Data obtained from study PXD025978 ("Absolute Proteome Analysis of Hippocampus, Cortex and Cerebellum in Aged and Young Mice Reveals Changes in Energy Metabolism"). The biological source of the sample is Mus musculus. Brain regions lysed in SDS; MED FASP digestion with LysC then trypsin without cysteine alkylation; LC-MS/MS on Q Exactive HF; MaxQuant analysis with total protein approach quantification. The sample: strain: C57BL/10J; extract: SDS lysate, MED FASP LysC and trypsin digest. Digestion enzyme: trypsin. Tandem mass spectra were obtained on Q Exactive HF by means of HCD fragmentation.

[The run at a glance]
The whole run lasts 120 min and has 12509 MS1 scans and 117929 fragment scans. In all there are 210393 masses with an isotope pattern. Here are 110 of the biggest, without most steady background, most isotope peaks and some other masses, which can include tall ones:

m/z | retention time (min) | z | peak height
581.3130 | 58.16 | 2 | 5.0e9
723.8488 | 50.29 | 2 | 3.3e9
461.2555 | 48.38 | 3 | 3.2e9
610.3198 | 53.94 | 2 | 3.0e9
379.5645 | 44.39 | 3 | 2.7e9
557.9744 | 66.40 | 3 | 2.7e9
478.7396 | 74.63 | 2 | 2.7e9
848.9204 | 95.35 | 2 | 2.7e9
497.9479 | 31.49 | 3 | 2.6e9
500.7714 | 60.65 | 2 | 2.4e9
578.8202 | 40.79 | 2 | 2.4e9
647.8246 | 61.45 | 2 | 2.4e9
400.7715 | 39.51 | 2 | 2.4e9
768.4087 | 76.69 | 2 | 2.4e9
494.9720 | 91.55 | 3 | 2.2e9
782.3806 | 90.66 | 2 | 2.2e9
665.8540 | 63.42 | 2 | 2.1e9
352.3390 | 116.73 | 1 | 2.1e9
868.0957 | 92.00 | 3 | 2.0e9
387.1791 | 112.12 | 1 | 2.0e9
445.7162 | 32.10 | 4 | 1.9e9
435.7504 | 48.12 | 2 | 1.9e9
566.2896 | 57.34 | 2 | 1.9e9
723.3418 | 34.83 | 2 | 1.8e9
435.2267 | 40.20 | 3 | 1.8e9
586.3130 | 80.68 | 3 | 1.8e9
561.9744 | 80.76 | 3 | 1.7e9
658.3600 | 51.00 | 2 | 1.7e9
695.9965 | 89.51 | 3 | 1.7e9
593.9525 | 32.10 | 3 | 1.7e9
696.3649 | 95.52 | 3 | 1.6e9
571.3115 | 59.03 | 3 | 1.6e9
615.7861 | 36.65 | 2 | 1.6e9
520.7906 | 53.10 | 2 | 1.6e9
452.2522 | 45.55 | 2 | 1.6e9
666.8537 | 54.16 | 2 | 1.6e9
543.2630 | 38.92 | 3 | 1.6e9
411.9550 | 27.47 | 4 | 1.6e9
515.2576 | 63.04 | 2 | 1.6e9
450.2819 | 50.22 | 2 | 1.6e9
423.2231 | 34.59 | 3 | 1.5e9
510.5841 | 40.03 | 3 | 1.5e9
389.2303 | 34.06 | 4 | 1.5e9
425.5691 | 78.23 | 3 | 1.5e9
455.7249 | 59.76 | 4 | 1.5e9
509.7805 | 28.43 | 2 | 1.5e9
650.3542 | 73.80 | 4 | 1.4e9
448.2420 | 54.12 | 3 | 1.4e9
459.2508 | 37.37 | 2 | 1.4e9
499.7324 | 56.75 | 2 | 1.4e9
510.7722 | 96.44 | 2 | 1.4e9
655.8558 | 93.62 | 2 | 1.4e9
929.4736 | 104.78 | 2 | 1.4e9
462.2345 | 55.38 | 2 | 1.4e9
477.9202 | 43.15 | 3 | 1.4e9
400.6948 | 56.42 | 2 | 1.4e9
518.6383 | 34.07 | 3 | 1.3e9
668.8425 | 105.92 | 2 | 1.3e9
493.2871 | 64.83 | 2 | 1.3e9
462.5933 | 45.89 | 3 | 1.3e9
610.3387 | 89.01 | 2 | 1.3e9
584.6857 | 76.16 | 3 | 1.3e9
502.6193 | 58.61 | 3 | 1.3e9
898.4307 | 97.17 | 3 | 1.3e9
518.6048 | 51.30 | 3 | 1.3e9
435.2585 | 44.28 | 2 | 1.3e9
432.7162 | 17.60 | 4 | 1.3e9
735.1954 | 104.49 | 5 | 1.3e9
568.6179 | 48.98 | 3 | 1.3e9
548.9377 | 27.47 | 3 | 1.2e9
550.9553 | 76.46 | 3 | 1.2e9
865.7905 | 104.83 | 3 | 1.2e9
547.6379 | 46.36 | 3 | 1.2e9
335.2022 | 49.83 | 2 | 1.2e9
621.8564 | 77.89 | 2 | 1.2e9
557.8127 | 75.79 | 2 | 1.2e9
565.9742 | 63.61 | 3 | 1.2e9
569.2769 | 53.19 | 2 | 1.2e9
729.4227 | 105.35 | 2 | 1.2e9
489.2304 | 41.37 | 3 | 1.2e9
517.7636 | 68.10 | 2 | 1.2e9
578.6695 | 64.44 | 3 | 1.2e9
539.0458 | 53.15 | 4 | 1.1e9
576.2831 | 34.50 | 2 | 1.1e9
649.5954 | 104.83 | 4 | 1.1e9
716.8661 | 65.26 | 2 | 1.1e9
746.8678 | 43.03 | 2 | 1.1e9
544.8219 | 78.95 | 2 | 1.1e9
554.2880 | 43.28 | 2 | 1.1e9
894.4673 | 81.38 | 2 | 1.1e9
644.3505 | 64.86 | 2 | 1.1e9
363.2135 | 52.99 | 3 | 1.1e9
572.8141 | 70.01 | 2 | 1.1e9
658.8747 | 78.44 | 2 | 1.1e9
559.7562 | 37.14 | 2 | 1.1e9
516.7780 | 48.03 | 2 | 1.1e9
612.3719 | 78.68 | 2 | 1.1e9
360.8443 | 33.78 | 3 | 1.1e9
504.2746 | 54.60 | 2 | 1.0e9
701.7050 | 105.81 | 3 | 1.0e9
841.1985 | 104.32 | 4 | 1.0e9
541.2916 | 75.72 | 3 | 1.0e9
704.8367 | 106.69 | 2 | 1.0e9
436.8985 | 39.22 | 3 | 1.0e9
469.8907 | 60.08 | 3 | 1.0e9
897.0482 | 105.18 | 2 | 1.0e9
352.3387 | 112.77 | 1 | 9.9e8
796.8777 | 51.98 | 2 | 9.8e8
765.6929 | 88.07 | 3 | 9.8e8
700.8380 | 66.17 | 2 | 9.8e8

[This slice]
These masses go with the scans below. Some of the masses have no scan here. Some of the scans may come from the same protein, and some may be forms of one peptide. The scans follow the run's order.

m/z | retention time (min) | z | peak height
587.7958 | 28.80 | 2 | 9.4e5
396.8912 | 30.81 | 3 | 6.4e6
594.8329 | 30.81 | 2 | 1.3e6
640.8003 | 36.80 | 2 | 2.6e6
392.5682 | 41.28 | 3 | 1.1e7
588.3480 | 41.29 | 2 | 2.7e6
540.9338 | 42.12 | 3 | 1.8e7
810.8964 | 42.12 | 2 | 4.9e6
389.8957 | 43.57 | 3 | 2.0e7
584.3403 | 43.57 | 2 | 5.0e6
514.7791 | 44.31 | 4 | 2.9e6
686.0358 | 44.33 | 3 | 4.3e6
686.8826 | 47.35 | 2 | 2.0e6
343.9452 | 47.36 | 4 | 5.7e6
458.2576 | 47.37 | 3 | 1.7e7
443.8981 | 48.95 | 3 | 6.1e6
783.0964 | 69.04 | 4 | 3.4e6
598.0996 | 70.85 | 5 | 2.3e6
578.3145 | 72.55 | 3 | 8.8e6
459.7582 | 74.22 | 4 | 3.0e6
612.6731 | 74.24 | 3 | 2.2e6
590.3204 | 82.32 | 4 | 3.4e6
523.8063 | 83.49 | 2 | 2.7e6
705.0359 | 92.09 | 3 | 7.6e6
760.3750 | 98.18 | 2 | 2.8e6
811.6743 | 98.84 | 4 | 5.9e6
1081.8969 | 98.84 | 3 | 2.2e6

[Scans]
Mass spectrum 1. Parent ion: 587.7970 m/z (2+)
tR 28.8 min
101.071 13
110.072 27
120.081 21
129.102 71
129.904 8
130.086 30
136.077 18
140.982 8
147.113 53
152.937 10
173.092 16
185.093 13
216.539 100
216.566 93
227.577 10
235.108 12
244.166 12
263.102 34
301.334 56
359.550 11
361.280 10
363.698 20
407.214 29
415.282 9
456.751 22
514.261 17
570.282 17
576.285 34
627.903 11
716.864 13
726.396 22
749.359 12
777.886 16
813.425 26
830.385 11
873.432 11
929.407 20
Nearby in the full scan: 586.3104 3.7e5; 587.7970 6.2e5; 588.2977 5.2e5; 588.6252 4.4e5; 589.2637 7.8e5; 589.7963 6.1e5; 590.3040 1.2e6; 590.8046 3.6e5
Marked peaks: nothing assigned
Putative peptide: unassigned

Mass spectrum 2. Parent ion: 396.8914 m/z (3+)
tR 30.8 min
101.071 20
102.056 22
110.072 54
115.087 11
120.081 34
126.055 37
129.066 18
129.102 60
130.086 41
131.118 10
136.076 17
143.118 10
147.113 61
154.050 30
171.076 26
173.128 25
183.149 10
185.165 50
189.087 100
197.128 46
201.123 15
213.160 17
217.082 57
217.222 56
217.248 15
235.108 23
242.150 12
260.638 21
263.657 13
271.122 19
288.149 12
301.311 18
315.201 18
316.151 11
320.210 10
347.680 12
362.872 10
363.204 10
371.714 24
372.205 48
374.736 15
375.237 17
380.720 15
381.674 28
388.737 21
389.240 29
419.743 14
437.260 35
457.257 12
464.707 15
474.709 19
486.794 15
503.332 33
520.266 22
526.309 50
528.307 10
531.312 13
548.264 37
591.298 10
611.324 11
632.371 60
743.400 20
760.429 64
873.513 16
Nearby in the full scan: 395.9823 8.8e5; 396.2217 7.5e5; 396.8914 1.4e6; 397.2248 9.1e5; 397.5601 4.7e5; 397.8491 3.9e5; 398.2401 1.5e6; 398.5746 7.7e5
Marked peaks: 147.113 y1 | 503.332 y4 | 632.371 y5 | 760.429 y6 | 380.720 y6++ | 873.513 y7 | 437.260 y7++ | 486.794 y8++ | 217.082 b2 | 316.151 b3 | 129.102 y1-H2O | 130.086 y1-NH3 | 743.400 y6-NH3 | 371.714 y6-H2O++ | 372.205 y6-NH3++ | 189.087 a2 | 101.071 imm(Q) | 102.056 imm(E)
Putative peptide: SEVLQESIRK 99%
From: Syndetin (Vps50, Q8CI71)

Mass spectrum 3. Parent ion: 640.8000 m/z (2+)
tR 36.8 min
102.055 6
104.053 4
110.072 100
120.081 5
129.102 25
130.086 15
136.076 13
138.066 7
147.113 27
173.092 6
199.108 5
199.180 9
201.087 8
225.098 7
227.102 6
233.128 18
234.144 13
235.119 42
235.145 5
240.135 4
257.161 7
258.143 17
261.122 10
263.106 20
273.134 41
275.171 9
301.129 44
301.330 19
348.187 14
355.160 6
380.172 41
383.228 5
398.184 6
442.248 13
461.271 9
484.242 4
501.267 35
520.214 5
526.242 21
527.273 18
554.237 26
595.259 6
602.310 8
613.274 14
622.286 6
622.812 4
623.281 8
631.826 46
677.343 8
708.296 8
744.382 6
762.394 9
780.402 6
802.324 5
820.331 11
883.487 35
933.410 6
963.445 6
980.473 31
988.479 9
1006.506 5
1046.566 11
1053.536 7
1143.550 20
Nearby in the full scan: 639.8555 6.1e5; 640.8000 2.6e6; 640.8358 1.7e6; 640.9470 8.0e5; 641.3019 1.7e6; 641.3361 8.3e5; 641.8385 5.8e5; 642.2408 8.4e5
Marked peaks: 147.113 y1 | 234.144 y2 | 348.187 y3 | 461.271 y4 | 677.343 y6 | 980.473 y9 | 301.129 b2 | 820.331 b7 | 933.410 b8 | 129.102 y1-H2O | 130.086 y1-NH3 | 963.445 y9-NH3 | 802.324 b7-H2O | 273.134 a2 | 102.055 imm(E) | 110.072 imm(H) | 136.076 imm(Y)
Putative peptide: HYSCISELNSK 99%
From: Syndetin (Vps50, Q8CI71)

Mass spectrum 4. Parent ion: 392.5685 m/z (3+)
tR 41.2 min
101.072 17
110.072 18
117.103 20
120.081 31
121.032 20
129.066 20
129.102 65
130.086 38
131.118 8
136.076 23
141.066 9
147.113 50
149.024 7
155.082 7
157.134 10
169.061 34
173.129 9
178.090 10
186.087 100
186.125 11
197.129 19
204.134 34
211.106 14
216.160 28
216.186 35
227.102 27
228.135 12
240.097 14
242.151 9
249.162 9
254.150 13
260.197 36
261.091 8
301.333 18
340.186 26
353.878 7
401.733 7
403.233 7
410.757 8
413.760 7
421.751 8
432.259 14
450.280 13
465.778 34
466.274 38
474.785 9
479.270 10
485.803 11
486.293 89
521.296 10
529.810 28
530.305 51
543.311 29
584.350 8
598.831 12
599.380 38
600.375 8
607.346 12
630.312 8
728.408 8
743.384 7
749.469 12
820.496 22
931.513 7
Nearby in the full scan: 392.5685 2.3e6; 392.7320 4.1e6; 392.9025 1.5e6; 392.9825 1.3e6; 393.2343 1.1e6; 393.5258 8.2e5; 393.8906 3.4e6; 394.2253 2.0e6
Marked peaks: 147.113 y1 | 204.134 y2 | 749.469 y6 | 820.496 y7 | 410.757 y7++ | 474.785 y8++ | 228.135 b2 | 129.102 y1-H2O | 130.086 y1-NH3 | 186.125 y2-H2O | 466.274 y8-NH3++ | 530.305 y9-NH3++ | 211.106 b2-NH3 | 101.072 imm(Q) | 136.076 imm(Y)
Putative peptide: VQQAYRLLGK 99%
From: Syndetin (Vps50, Q8CI71)

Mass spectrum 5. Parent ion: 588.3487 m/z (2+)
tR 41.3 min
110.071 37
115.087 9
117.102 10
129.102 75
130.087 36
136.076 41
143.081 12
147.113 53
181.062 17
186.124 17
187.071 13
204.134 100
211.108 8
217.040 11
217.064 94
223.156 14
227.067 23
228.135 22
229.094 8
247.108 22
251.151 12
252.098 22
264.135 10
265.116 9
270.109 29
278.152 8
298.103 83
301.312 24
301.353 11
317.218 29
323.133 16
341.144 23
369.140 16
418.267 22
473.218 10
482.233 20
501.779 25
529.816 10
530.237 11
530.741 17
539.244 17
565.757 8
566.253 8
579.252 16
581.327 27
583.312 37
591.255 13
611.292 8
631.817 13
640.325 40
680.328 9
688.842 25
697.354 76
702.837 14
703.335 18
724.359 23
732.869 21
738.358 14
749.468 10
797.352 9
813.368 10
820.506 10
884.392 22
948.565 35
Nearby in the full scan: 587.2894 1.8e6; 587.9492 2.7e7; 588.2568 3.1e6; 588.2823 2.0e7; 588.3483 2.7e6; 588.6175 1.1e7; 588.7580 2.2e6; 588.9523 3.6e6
Same neutral mass as scan 4, at another charge and at about the same time. Recurring here: scan 4's b2, y1, y2, y6 and y7.
Marked peaks: 147.113 y1 | 204.134 y2 | 317.218 y3 | 749.468 y6 | 820.506 y7 | 948.565 y8 | 228.135 b2 | 129.102 y1-H2O | 130.087 y1-NH3 | 186.124 y2-H2O | 211.108 b2-NH3 | 136.076 imm(Y)
Putative peptide: VQQAYRLLGK 99%
From: Syndetin (Vps50, Q8CI71)

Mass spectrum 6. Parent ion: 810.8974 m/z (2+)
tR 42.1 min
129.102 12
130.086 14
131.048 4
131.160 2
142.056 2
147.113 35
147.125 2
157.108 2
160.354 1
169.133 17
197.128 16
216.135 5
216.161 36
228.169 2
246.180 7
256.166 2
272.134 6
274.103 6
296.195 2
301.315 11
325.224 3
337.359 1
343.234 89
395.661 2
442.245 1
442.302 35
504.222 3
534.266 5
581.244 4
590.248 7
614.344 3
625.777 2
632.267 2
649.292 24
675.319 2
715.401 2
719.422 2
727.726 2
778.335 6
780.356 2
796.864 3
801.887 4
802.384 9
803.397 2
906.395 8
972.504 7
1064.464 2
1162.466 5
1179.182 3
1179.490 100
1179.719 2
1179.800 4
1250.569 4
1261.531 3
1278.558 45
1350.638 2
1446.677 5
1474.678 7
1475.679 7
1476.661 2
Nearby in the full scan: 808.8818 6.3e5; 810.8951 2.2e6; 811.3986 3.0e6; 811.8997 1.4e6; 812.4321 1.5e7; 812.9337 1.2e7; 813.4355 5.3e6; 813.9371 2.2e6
Marked peaks: 147.113 y1 | 246.180 y2 | 343.234 y3 | 442.302 y4 | 614.344 y6 | 715.401 y7 | 972.504 y9 | 272.134 b2 | 534.266 b4 | 649.292 b5 | 778.335 b6 | 906.395 b7 | 504.222 b8++ | 1064.464 b9 | 1179.490 b10 | 590.248 b10++ | 1278.558 b11 | 1474.678 b13 | 129.102 y1-H2O | 130.086 y1-NH3 | 228.169 y2-H2O | 325.224 y3-H2O | 1446.677 y13-H2O | 632.267 b5-NH3 | 1162.466 b10-NH3 | 581.244 b10-H2O++ | 1261.531 b11-NH3 | 1250.569 a11 | 801.887 parent-H2O++ | 802.384 parent-NH3++ | 169.133 internal VP-CO | 197.128 internal VP | 274.103 internal TGD | 296.195 internal VPV | 1475.679 b13 13C
Putative peptide: RDYVDEQTGDVPVK 99%
From: Syndetin (Vps50, Q8CI71)

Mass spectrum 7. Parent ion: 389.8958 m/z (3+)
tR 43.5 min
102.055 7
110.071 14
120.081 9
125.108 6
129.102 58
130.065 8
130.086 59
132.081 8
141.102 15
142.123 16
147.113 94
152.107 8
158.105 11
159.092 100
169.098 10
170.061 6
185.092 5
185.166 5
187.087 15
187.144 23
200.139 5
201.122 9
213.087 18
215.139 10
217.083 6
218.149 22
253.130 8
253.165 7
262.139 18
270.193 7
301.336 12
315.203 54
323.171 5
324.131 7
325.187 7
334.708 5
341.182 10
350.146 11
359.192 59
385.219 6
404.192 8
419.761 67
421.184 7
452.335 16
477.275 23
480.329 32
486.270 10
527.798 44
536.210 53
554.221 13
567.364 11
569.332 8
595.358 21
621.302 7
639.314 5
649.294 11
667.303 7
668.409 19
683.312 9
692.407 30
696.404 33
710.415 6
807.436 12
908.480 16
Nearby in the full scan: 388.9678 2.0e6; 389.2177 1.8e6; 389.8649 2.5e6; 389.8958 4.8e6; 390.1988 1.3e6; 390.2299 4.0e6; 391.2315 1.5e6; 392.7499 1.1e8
Marked peaks: 147.113 y1 | 262.139 y2 | 359.192 y3 | 569.332 y5 | 419.761 y7++ | 477.275 y8++ | 527.798 y9++ | 215.139 b2 | 696.404 b6 | 129.102 y1-H2O | 130.086 y1-NH3 | 341.182 y3-H2O | 187.144 a2 | 668.409 a6 | 385.219 internal DIR | 480.329 internal IRPI | 486.270 internal TDIR
Putative peptide: LTDIRPIPDK 99%
From: Syndetin (Vps50, Q8CI71)

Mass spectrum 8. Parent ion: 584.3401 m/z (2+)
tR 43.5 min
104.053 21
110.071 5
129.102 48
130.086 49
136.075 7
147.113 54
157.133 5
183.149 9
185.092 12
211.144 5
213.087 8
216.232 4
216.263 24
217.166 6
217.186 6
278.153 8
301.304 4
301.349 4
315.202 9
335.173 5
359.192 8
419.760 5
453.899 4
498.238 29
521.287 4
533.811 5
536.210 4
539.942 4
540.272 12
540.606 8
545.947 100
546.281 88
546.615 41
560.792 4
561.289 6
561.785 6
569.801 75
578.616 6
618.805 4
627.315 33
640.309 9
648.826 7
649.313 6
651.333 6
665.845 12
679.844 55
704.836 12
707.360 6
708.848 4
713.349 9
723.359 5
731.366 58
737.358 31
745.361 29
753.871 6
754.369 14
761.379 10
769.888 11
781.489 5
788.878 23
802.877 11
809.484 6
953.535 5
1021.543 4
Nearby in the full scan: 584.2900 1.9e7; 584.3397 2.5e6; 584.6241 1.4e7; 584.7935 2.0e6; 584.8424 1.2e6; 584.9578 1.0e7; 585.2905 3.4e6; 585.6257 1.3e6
Same neutral mass as scan 7, in a different charge state and at about the same time. The peaks in common include scan 7's y1, y3 and y7++.
Marked peaks: 147.113 y1 | 359.192 y3 | 419.760 y7++ | 953.535 y8 | 809.484 b7 | 129.102 y1-H2O | 130.086 y1-NH3 | 781.489 a7
Putative peptide: LTDIRPIPDK 85%
From: Syndetin (Vps50, Q8CI71)

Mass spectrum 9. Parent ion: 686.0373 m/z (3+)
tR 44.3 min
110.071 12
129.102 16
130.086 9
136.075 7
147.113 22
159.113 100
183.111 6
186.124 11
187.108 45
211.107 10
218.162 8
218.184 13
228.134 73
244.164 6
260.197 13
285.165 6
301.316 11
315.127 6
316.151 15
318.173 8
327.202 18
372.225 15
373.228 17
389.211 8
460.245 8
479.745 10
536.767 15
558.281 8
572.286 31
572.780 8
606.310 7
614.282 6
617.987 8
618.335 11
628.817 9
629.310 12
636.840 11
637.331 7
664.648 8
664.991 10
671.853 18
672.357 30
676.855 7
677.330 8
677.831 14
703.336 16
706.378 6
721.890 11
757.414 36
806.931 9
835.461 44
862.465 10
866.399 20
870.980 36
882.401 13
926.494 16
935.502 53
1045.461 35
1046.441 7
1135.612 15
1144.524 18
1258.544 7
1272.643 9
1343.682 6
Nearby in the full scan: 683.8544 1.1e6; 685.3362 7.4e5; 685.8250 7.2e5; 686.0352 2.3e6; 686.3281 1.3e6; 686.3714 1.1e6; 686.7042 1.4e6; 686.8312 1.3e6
Marked peaks: 147.113 y1 | 260.197 y2 | 244.164 y4++ | 1135.612 y10 | 636.840 y11++ | 672.357 y12++ | 721.890 y13++ | 757.414 y14++ | 835.461 y16++ | 870.980 y17++ | 935.502 y18++ | 187.108 b2 | 316.151 b3 | 129.102 y1-H2O | 130.086 y1-NH3 | 862.465 y17-NH3++ | 926.494 y18-H2O++ | 159.113 a2 | 228.134 internal QV | 285.165 internal RQ | 327.202 internal GVAV | 110.071 imm(H) | 136.075 imm(Y)
Putative peptide: SVEAGVAVAHGTYGNRQVLK 99%
From: D-aminoacyl-tRNA deacylase 2 (Dtd2, Q8BHA3)

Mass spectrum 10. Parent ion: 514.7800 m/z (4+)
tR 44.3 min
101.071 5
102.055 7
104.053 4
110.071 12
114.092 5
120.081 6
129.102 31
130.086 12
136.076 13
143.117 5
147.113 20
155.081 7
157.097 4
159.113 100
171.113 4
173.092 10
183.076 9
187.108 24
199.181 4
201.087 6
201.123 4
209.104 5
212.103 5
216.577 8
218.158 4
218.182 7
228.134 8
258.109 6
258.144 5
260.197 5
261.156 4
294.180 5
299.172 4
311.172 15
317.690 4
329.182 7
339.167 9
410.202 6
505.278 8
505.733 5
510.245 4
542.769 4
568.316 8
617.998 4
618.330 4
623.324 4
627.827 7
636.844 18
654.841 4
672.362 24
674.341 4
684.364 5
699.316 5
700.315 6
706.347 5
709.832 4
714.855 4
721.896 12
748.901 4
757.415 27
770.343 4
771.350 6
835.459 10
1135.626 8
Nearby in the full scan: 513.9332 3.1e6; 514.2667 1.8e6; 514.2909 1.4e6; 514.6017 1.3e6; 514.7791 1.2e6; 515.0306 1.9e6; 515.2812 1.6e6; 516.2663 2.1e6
The same neutral mass as scan 9, at another charge and at about the same time. The peaks in common include that scan's y1, y2, y10, y11++, y12++, y13++, y14++ and y16++.
Marked peaks: 147.113 y1 | 260.197 y2 | 1135.626 y10 | 568.316 y10++ | 636.844 y11++ | 672.362 y12++ | 721.896 y13++ | 757.415 y14++ | 505.278 y14+++ | 835.459 y16++ | 187.108 b2 | 129.102 y1-H2O | 130.086 y1-NH3 | 748.901 y14-NH3++ | 159.113 a2 | 143.117 internal VA-CO | 157.097 internal GV | 171.113 internal VA | 173.092 internal EA-CO | 183.076 internal EA-H2O | 201.087 internal EA | 209.104 internal AH | 228.134 internal QV | 258.109 internal EAG | 299.172 internal AGVA | 101.071 imm(Q) | 102.055 imm(E) | 110.071 imm(H) | 136.076 imm(Y)
Putative peptide: SVEAGVAVAHGTYGNRQVLK 90%
From: D-aminoacyl-tRNA deacylase 2 (Dtd2, Q8BHA3)

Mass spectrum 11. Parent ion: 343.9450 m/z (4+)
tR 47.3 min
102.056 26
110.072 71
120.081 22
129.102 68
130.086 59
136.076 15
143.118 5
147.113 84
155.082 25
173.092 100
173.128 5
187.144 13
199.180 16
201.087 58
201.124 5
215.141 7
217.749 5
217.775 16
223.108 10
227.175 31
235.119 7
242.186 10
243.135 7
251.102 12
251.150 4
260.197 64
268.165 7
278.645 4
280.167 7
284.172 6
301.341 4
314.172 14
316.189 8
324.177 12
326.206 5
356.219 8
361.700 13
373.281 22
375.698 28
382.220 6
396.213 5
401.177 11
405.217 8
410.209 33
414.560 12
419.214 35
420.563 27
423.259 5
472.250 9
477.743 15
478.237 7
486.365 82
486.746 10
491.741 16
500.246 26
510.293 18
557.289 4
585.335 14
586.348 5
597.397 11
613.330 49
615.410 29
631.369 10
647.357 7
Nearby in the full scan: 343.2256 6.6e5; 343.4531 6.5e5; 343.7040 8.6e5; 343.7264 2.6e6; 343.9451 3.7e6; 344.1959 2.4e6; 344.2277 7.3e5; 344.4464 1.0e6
Marked peaks: 147.113 y1 | 260.197 y2 | 423.259 y3 | 510.293 y4 | 647.357 y5 | 324.177 y5++ | 382.220 y9+++ | 420.563 y10+++ | 613.330 b5 | 557.289 b9++ | 129.102 y1-H2O | 130.086 y1-NH3 | 242.186 y2-H2O | 201.124 a2 | 585.335 a5 | 401.177 internal DRE | 500.246 internal DREV | 102.056 imm(E) | 110.072 imm(H) | 136.076 imm(Y)
Putative peptide: IDREVLHSYLK 99%
From: Mitochondrial-processing peptidase subunit alpha (Pmpca, Q9DC61)

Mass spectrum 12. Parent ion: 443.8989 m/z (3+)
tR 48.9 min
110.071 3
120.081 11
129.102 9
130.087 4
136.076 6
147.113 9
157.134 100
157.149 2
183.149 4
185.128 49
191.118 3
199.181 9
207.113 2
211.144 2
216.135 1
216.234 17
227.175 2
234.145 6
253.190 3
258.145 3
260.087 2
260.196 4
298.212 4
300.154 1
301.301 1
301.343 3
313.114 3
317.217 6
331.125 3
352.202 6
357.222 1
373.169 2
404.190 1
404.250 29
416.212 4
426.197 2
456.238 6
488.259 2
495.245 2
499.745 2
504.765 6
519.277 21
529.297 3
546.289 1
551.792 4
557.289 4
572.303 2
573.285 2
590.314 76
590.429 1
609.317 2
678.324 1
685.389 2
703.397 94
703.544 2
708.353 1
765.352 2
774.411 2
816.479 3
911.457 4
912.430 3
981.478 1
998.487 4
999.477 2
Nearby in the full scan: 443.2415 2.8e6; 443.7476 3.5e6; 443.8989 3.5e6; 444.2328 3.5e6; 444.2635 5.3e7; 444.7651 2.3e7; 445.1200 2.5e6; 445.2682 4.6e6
Marked peaks: 147.113 y1 | 234.145 y2 | 911.457 y8 | 456.238 y8++ | 998.487 y9 | 499.745 y9++ | 573.285 y10++ | 185.128 b2 | 129.102 y1-H2O | 130.087 y1-NH3 | 216.135 y2-H2O | 157.134 a2 | 120.081 imm(F)
Putative peptide: LAFSSTARFDSK 90%
From: Mitochondrial-processing peptidase subunit alpha (Pmpca, Q9DC61)
Probable second peptide in the scan: ALIADSGLK, charge 2, m/z 444.26; its peaks: 260.196 y2 | 298.212 b3 | 317.217 y3 | 404.250 y4 | 519.277 y5 | 590.314 y6 | 703.397 y7 | 816.479 y8

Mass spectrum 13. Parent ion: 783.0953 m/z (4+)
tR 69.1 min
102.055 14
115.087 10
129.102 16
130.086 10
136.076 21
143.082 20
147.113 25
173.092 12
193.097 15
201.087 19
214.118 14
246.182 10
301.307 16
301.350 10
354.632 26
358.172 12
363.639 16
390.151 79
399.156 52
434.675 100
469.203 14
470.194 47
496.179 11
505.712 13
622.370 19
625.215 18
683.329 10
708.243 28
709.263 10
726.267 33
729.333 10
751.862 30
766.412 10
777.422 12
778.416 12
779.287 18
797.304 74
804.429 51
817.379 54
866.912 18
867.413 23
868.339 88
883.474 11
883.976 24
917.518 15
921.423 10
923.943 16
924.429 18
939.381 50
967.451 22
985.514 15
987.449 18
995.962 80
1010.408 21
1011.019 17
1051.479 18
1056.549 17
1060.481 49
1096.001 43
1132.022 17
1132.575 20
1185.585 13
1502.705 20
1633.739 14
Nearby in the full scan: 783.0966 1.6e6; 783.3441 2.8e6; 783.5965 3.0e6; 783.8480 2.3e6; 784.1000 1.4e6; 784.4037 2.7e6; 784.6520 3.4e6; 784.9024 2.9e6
Marked peaks: 147.113 y1 | 246.182 y2 | 622.370 y5 | 985.514 y8 | 1056.549 y9 | 1185.585 y10 | 1502.705 y13 | 751.862 y13++ | 1633.739 y14 | 817.379 y14++ | 866.912 y15++ | 923.943 y16++ | 967.451 y17++ | 995.962 y18++ | 1060.481 y19++ | 1096.001 y20++ | 496.179 b4 | 625.215 b5 | 726.267 b6 | 363.639 b6++ | 797.304 b7 | 399.156 b7++ | 868.339 b8 | 434.675 b8++ | 939.381 b9 | 470.194 b9++ | 1010.408 b10 | 505.712 b10++ | 129.102 y1-H2O | 130.086 y1-NH3 | 987.449 y18-NH3++ | 1051.479 y19-H2O++ | 354.632 b6-H2O++ | 779.287 b7-H2O | 390.151 b7-H2O++ | 115.087 internal AA-CO | 143.082 internal AA | 173.092 internal TA | 201.087 internal AE | 214.118 internal NV | 358.172 internal GSNV | 102.055 imm(E) | 136.076 imm(Y) | 867.413 y15++ 13C
Putative peptide: HDNEETAAAAEGSNVMSTEEATFDRGYVK 99%
From: Syndetin (Vps50, Q8CI71)

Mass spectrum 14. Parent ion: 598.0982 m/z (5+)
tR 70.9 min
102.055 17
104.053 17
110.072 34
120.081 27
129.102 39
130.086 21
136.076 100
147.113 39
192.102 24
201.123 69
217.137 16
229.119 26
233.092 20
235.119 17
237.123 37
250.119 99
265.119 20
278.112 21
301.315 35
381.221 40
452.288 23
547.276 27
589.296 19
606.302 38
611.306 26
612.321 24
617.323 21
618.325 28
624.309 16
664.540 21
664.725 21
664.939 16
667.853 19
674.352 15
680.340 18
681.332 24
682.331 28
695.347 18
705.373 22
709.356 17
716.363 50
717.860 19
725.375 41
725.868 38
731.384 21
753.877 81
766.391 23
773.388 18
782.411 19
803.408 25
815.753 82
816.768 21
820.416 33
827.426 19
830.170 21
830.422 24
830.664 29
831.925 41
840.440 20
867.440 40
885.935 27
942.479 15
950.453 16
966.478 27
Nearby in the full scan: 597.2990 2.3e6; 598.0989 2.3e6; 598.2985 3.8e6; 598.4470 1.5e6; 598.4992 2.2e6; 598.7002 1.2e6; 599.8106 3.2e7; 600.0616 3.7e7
Marked peaks: 147.113 y1 | 606.302 y5 | 705.373 y6 | 611.306 y10++ | 725.375 y12++ | 753.877 y13++ | 803.408 y14++ | 831.925 y15++ | 867.440 y16++ | 815.753 y22+++ | 278.112 b2 | 129.102 y1-H2O | 130.086 y1-NH3 | 716.363 y12-H2O++ | 682.331 b12-H2O++ | 250.119 a2 | 201.123 internal VE-CO | 229.119 internal VE | 237.123 internal YT-CO | 265.119 internal YT | 102.055 imm(E) | 104.053 imm(M) | 110.072 imm(H) | 136.076 imm(Y)
Putative peptide: NYYTPDRMVLAGVGVEHEHLVECARK 90%
From: Mitochondrial-processing peptidase subunit alpha (Pmpca, Q9DC61)

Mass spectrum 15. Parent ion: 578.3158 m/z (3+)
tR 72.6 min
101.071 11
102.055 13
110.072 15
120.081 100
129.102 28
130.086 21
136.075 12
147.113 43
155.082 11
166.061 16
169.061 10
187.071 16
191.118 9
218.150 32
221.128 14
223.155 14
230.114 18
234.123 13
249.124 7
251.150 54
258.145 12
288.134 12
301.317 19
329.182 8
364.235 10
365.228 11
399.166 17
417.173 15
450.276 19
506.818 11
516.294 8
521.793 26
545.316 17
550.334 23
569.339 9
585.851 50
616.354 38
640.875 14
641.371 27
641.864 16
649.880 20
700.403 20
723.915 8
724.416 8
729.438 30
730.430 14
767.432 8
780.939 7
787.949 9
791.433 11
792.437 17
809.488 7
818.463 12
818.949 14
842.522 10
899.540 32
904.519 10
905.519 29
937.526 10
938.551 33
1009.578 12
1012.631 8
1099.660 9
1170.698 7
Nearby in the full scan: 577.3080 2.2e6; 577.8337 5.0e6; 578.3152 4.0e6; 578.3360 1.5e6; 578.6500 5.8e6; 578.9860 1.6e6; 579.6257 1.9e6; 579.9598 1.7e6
Marked peaks: 147.113 y1 | 545.316 y4 | 616.354 y5 | 729.438 y6 | 842.522 y7 | 899.540 y8 | 450.276 y8++ | 1012.631 y9 | 506.818 y9++ | 1099.660 y10 | 550.334 y10++ | 1170.698 y11 | 585.851 y11++ | 649.880 y12++ | 700.403 y13++ | 516.294 y14+++ | 187.071 b2 | 129.102 y1-H2O | 130.086 y1-NH3 | 640.875 y12-H2O++ | 641.371 y12-NH3++ | 169.061 b2-H2O | 417.173 b4-H2O | 102.055 a1 | 221.128 internal FT-CO | 230.114 internal TQ | 249.124 internal FT | 258.145 internal SLG | 329.182 internal ASLG | 101.071 imm(Q) | 120.081 imm(F)
Putative peptide: EGFTQASLGLLANQRK 99%
From: Syndetin (Vps50, Q8CI71)

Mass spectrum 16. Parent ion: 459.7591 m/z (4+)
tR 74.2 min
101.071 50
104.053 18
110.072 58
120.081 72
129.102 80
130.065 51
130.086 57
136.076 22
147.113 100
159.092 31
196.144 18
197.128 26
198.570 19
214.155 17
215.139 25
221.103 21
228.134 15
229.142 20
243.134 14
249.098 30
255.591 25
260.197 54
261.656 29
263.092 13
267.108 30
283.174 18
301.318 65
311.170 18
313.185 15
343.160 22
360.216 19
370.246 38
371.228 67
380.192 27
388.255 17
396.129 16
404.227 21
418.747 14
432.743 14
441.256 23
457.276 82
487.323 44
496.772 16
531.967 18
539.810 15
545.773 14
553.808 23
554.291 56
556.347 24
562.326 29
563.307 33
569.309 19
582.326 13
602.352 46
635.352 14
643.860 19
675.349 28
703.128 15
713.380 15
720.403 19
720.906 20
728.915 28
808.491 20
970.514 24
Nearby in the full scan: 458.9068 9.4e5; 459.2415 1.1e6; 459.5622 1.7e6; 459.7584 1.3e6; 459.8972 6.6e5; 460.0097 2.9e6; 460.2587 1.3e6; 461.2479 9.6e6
Marked peaks: 147.113 y1 | 260.197 y2 | 388.255 y3 | 487.323 y4 | 602.352 y5 | 643.860 y10++ | 728.915 y12++ | 531.967 y13+++ | 243.134 b2 | 380.192 b3 | 404.227 b7++ | 553.808 b9++ | 675.349 b11++ | 129.102 y1-H2O | 130.086 y1-NH3 | 370.246 y3-H2O | 371.228 y3-NH3 | 713.380 y6-NH3 | 635.352 y10-NH3++ | 720.403 y12-NH3++ | 215.139 a2 | 343.160 internal QDV | 101.071 imm(Q) | 110.072 imm(H) | 159.092 imm(W) | 720.906 y12-NH3++ 13C
Putative peptide: LEHGLTRIWQDVQLK 99%
From: Syndetin (Vps50, Q8CI71)

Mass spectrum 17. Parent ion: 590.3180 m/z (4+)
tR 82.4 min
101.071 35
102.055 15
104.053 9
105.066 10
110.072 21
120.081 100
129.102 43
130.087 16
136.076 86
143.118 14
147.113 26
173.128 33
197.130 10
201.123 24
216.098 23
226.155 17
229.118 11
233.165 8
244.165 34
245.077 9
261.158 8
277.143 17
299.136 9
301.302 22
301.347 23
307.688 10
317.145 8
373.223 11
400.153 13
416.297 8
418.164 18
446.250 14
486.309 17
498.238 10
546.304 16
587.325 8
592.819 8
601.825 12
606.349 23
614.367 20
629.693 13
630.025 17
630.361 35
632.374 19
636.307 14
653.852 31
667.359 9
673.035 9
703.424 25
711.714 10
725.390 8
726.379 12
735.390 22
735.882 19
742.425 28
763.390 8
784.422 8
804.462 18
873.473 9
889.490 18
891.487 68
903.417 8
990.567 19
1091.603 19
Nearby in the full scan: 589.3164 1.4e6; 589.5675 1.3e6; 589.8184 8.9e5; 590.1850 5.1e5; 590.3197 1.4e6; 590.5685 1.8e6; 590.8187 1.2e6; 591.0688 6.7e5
Marked peaks: 147.113 y1 | 416.297 y3 | 632.374 y5 | 804.462 y7 | 891.487 y8 | 446.250 y8++ | 990.567 y9 | 1091.603 y10 | 546.304 y10++ | 653.852 y12++ | 735.390 y13++ | 711.714 y18+++ | 226.155 b2 | 373.223 b3 | 486.309 b4 | 614.367 b5 | 307.688 b5++ | 742.425 b6 | 889.490 b7 | 129.102 y1-H2O | 130.087 y1-NH3 | 873.473 y8-H2O | 601.825 y11-NH3++ | 726.379 y13-H2O++ | 105.066 b2-NH3++ | 725.390 b6-NH3 | 173.128 internal TV-CO | 201.123 internal TV | 216.098 internal SQ | 233.165 internal FL-CO | 261.158 internal FL | 299.136 internal SQT-H2O | 317.145 internal SQT | 101.071 imm(Q) | 102.055 imm(E) | 120.081 imm(F) | 136.076 imm(Y)
Putative peptide: KPFLQQFYSQTVSTASELRK 99%
From: Syndetin (Vps50, Q8CI71)

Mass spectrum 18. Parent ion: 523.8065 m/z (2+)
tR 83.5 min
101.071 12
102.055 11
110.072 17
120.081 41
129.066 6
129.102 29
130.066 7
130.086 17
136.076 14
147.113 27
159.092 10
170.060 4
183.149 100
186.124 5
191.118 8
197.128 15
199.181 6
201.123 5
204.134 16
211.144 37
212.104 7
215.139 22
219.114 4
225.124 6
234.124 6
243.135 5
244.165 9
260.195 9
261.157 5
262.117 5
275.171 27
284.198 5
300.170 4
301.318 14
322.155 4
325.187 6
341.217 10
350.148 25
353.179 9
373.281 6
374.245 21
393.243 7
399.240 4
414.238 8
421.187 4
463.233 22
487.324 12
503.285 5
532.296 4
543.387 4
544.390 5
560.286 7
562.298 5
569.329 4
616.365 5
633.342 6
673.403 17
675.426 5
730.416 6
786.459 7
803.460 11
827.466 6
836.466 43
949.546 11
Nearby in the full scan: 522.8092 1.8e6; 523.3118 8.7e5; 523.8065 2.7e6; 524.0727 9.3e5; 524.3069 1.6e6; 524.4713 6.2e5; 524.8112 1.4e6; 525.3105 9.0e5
Marked peaks: 147.113 y1 | 204.134 y2 | 275.171 y3 | 487.324 y5 | 244.165 y5++ | 673.403 y6 | 836.466 y7 | 949.546 y8 | 211.144 b2 | 560.286 b4 | 129.102 y1-H2O | 130.086 y1-NH3 | 186.124 y2-H2O | 183.149 a2 | 101.071 internal AG-CO | 129.066 internal AG | 284.198 internal IVA | 300.170 internal WI | 322.155 internal YW-CO | 341.217 internal IVAG | 350.148 internal YW | 399.240 internal WIV | 463.233 internal IYW | 562.298 internal YWIV | 136.076 imm(Y) | 159.092 imm(W)
Putative peptide: PIYWIVAGK 99%
From: Syndetin (Vps50, Q8CI71)

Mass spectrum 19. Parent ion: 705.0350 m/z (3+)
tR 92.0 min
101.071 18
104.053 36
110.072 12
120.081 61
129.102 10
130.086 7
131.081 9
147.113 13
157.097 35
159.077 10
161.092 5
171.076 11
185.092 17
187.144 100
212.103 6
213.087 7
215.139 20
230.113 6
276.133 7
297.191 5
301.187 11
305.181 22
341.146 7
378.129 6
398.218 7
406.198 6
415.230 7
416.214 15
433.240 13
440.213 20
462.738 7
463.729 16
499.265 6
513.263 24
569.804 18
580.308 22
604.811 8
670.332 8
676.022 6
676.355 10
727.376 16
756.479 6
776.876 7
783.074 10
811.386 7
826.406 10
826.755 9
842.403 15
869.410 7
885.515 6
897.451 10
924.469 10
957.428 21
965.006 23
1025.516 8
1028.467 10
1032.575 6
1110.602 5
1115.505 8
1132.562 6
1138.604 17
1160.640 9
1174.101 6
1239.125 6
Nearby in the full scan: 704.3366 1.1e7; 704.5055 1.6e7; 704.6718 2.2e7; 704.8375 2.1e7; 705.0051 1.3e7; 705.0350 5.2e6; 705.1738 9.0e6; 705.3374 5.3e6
Marked peaks: 147.113 y1 | 301.187 y3 | 756.479 y7 | 885.515 y8 | 1032.575 y9 | 1160.640 y11 | 965.006 y18++ | 676.022 y19+++ | 185.092 b2 | 129.102 y1-H2O | 130.086 y1-NH3 | 157.097 a2 | 276.133 internal GAF | 120.081 imm(F) | 676.355 y19+++ 13C
Putative peptide: SPPESLNDLGAFESLRVPGK 90%
From: Syndetin (Vps50, Q8CI71)

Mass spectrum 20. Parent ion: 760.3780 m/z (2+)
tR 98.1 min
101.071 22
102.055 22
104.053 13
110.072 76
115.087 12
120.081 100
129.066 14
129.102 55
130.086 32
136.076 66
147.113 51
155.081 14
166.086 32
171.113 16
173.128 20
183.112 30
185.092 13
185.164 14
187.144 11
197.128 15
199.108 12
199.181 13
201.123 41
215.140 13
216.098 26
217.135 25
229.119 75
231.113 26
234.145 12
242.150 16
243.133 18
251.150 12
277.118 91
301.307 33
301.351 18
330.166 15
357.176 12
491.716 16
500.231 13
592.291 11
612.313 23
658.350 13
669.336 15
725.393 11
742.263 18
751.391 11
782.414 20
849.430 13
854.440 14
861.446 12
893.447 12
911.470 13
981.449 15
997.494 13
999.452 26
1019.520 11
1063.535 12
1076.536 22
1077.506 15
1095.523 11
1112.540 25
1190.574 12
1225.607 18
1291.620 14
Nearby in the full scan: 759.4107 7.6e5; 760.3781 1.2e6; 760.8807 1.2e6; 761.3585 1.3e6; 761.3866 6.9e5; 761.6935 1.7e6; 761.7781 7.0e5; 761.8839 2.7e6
Marked peaks: 166.086 y1 | 658.350 y5 | 1019.520 y8 | 1076.536 y9 | 1190.574 y10 | 1291.620 y11 | 229.119 b2 | 330.166 b3 | 999.452 b9 | 500.231 b9++ | 1112.540 b10 | 1225.607 b11 | 277.118 y2-H2O | 981.449 b9-H2O | 491.716 b9-NH3++ | 1095.523 b10-NH3 | 669.336 b12-NH3++ | 201.123 a2 | 155.081 internal GP | 215.140 internal IE-CO | 216.098 internal TN | 243.133 internal IE | 251.150 internal HL | 612.313 internal PYTHL | 725.393 internal PYTHLI | 102.055 imm(E) | 110.072 imm(H) | 120.081 imm(F) | 136.076 imm(Y)
Putative peptide: LDTNGPYTHLIEF 99%
From: D-aminoacyl-tRNA deacylase 2 (Dtd2, Q8BHA3)

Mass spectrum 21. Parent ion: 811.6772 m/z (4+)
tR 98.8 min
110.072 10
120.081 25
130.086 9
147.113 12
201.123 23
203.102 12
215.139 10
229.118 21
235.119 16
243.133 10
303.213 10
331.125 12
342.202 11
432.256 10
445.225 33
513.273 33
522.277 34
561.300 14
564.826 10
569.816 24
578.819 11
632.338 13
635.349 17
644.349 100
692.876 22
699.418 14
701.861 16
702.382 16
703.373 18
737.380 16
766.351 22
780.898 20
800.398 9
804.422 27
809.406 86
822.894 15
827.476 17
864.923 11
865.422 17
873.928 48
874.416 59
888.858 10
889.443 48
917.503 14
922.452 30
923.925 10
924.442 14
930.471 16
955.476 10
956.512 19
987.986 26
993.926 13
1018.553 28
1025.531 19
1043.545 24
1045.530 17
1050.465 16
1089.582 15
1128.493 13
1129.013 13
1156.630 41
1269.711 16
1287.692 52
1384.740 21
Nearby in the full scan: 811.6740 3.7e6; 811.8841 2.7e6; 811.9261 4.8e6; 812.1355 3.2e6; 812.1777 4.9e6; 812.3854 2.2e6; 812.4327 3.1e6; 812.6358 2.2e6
Marked peaks: 147.113 y1 | 303.213 y2 | 432.256 y3 | 561.300 y4 | 632.338 y5 | 703.373 y6 | 804.422 y7 | 917.503 y8 | 1018.553 y9 | 1089.582 y10 | 1287.692 y12 | 644.349 y12++ | 701.861 y13++ | 737.380 y14++ | 780.898 y15++ | 809.406 y16++ | 873.928 y17++ | 930.471 y18++ | 987.986 y19++ | 203.102 b2 | 699.418 b6 | 827.476 b7 | 956.512 b8 | 1043.545 b9 | 522.277 b9++ | 1156.630 b10 | 578.819 b10++ | 1269.711 b11 | 1384.740 b12 | 692.876 b12++ | 130.086 y1-NH3 | 800.398 y16-H2O++ | 864.923 y17-H2O++ | 865.422 y17-NH3++ | 1025.531 b9-H2O | 513.273 b9-H2O++ | 569.816 b10-H2O++ | 201.123 internal SL | 215.139 internal TL | 229.118 internal ID | 243.133 internal LE | 331.125 internal GSAD | 342.202 internal LID
Putative peptide: TTLNRIQESLIDLEGSADPTATLTAAEERK 90%
From: Syndetin (Vps50, Q8CI71)

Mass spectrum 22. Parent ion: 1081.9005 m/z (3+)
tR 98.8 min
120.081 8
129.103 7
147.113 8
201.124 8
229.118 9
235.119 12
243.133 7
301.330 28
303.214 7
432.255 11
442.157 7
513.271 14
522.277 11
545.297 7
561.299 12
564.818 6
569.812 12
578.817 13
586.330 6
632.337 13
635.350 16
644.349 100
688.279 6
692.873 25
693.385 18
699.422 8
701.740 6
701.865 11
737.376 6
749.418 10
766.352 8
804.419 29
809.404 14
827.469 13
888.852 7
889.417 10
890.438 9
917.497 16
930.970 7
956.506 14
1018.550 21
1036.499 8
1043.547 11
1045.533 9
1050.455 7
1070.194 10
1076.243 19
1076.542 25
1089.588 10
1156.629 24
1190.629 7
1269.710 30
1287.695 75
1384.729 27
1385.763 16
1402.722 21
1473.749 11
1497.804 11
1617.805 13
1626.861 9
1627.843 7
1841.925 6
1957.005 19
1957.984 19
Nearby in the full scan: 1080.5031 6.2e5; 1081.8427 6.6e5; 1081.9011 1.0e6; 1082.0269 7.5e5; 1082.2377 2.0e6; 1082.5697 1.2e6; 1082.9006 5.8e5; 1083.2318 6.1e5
The same neutral mass as scan 21, in a different charge state and at about the same time. The peaks in common include that scan's y8, y9, y10, y12, y12++, y13++, y14++ and y16++.
Marked peaks: 147.113 y1 | 303.214 y2 | 432.255 y3 | 561.299 y4 | 632.337 y5 | 804.419 y7 | 917.497 y8 | 1018.550 y9 | 1089.588 y10 | 545.297 y10++ | 1190.629 y11 | 1287.695 y12 | 644.349 y12++ | 1402.722 y13 | 701.865 y13++ | 1473.749 y14 | 737.376 y14++ | 1617.805 y16 | 809.404 y16++ | 586.330 b5 | 699.422 b6 | 827.469 b7 | 956.506 b8 | 1043.547 b9 | 522.277 b9++ | 1156.629 b10 | 578.817 b10++ | 1269.710 b11 | 635.350 b11++ | 1384.729 b12 | 692.873 b12++ | 1497.804 b13 | 749.418 b13++ | 1626.861 b14 | 1841.925 b17 | 1957.005 b18 | 129.103 y1-H2O | 513.271 b9-H2O++ | 569.812 b10-H2O++ | 201.124 internal SL | 229.118 internal ID | 243.133 internal LE
Putative peptide: TTLNRIQESLIDLEGSADPTATLTAAEERK 90%
From: Syndetin (Vps50, Q8CI71)

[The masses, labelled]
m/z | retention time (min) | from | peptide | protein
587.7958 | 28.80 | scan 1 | unknown | -
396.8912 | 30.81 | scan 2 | SEVLQESIRK | Vps50
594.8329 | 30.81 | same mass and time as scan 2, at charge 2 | SEVLQESIRK | Vps50
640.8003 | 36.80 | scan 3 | HYSCISELNSK | Vps50
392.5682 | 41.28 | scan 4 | VQQAYRLLGK | Vps50
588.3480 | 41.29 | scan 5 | VQQAYRLLGK | Vps50
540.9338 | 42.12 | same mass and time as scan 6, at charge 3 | RDYVDEQTGDVPVK | Vps50
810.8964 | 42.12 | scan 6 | RDYVDEQTGDVPVK | Vps50
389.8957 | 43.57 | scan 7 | LTDIRPIPDK | Vps50
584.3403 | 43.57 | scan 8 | LTDIRPIPDK | Vps50
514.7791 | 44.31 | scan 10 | SVEAGVAVAHGTYGNRQVLK | Dtd2
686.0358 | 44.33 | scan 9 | SVEAGVAVAHGTYGNRQVLK | Dtd2
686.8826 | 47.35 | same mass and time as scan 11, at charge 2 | IDREVLHSYLK | Pmpca
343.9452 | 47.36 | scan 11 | IDREVLHSYLK | Pmpca
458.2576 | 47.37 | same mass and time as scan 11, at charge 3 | IDREVLHSYLK | Pmpca
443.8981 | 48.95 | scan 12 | LAFSSTARFDSK | Pmpca
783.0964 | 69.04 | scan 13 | HDNEETAAAAEGSNVMSTEEATFDRGYVK | Vps50
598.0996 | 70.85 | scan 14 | NYYTPDRMVLAGVGVEHEHLVECARK | Pmpca
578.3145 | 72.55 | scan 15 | EGFTQASLGLLANQRK | Vps50
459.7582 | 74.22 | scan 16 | LEHGLTRIWQDVQLK | Vps50
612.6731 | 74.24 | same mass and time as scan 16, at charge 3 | LEHGLTRIWQDVQLK | Vps50
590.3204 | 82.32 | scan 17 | KPFLQQFYSQTVSTASELRK | Vps50
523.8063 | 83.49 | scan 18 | PIYWIVAGK | Vps50
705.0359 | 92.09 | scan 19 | SPPESLNDLGAFESLRVPGK | Vps50
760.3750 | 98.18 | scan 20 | LDTNGPYTHLIEF | Dtd2
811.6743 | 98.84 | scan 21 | TTLNRIQESLIDLEGSADPTATLTAAEERK | Vps50
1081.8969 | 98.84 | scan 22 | TTLNRIQESLIDLEGSADPTATLTAAEERK | Vps50

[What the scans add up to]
- Scans 2, 3, 4, 5, 6, 7, 8, 13, 15, 16, 17, 18, 19, 21 and 22: 12 peptides of Syndetin (Vps50, Q8CI71). These scans cover residues 15-34, 148-163, 215-225, 256-265, 349-377, 380-394, 434-443, 569-582, 674-703, 759-787 and 891-900 of its 964 residues.
- Scans 9, 10 and 20: 2 peptides of D-aminoacyl-tRNA deacylase 2 (Dtd2, Q8BHA3). These scans cover residues 136-168 of its 168 residues.
- Scans 11, 12 and 14: 3 peptides of Mitochondrial-processing peptidase subunit alpha (Pmpca, Q9DC61). These scans cover residues 114-125 and 232-268 of its 524 residues.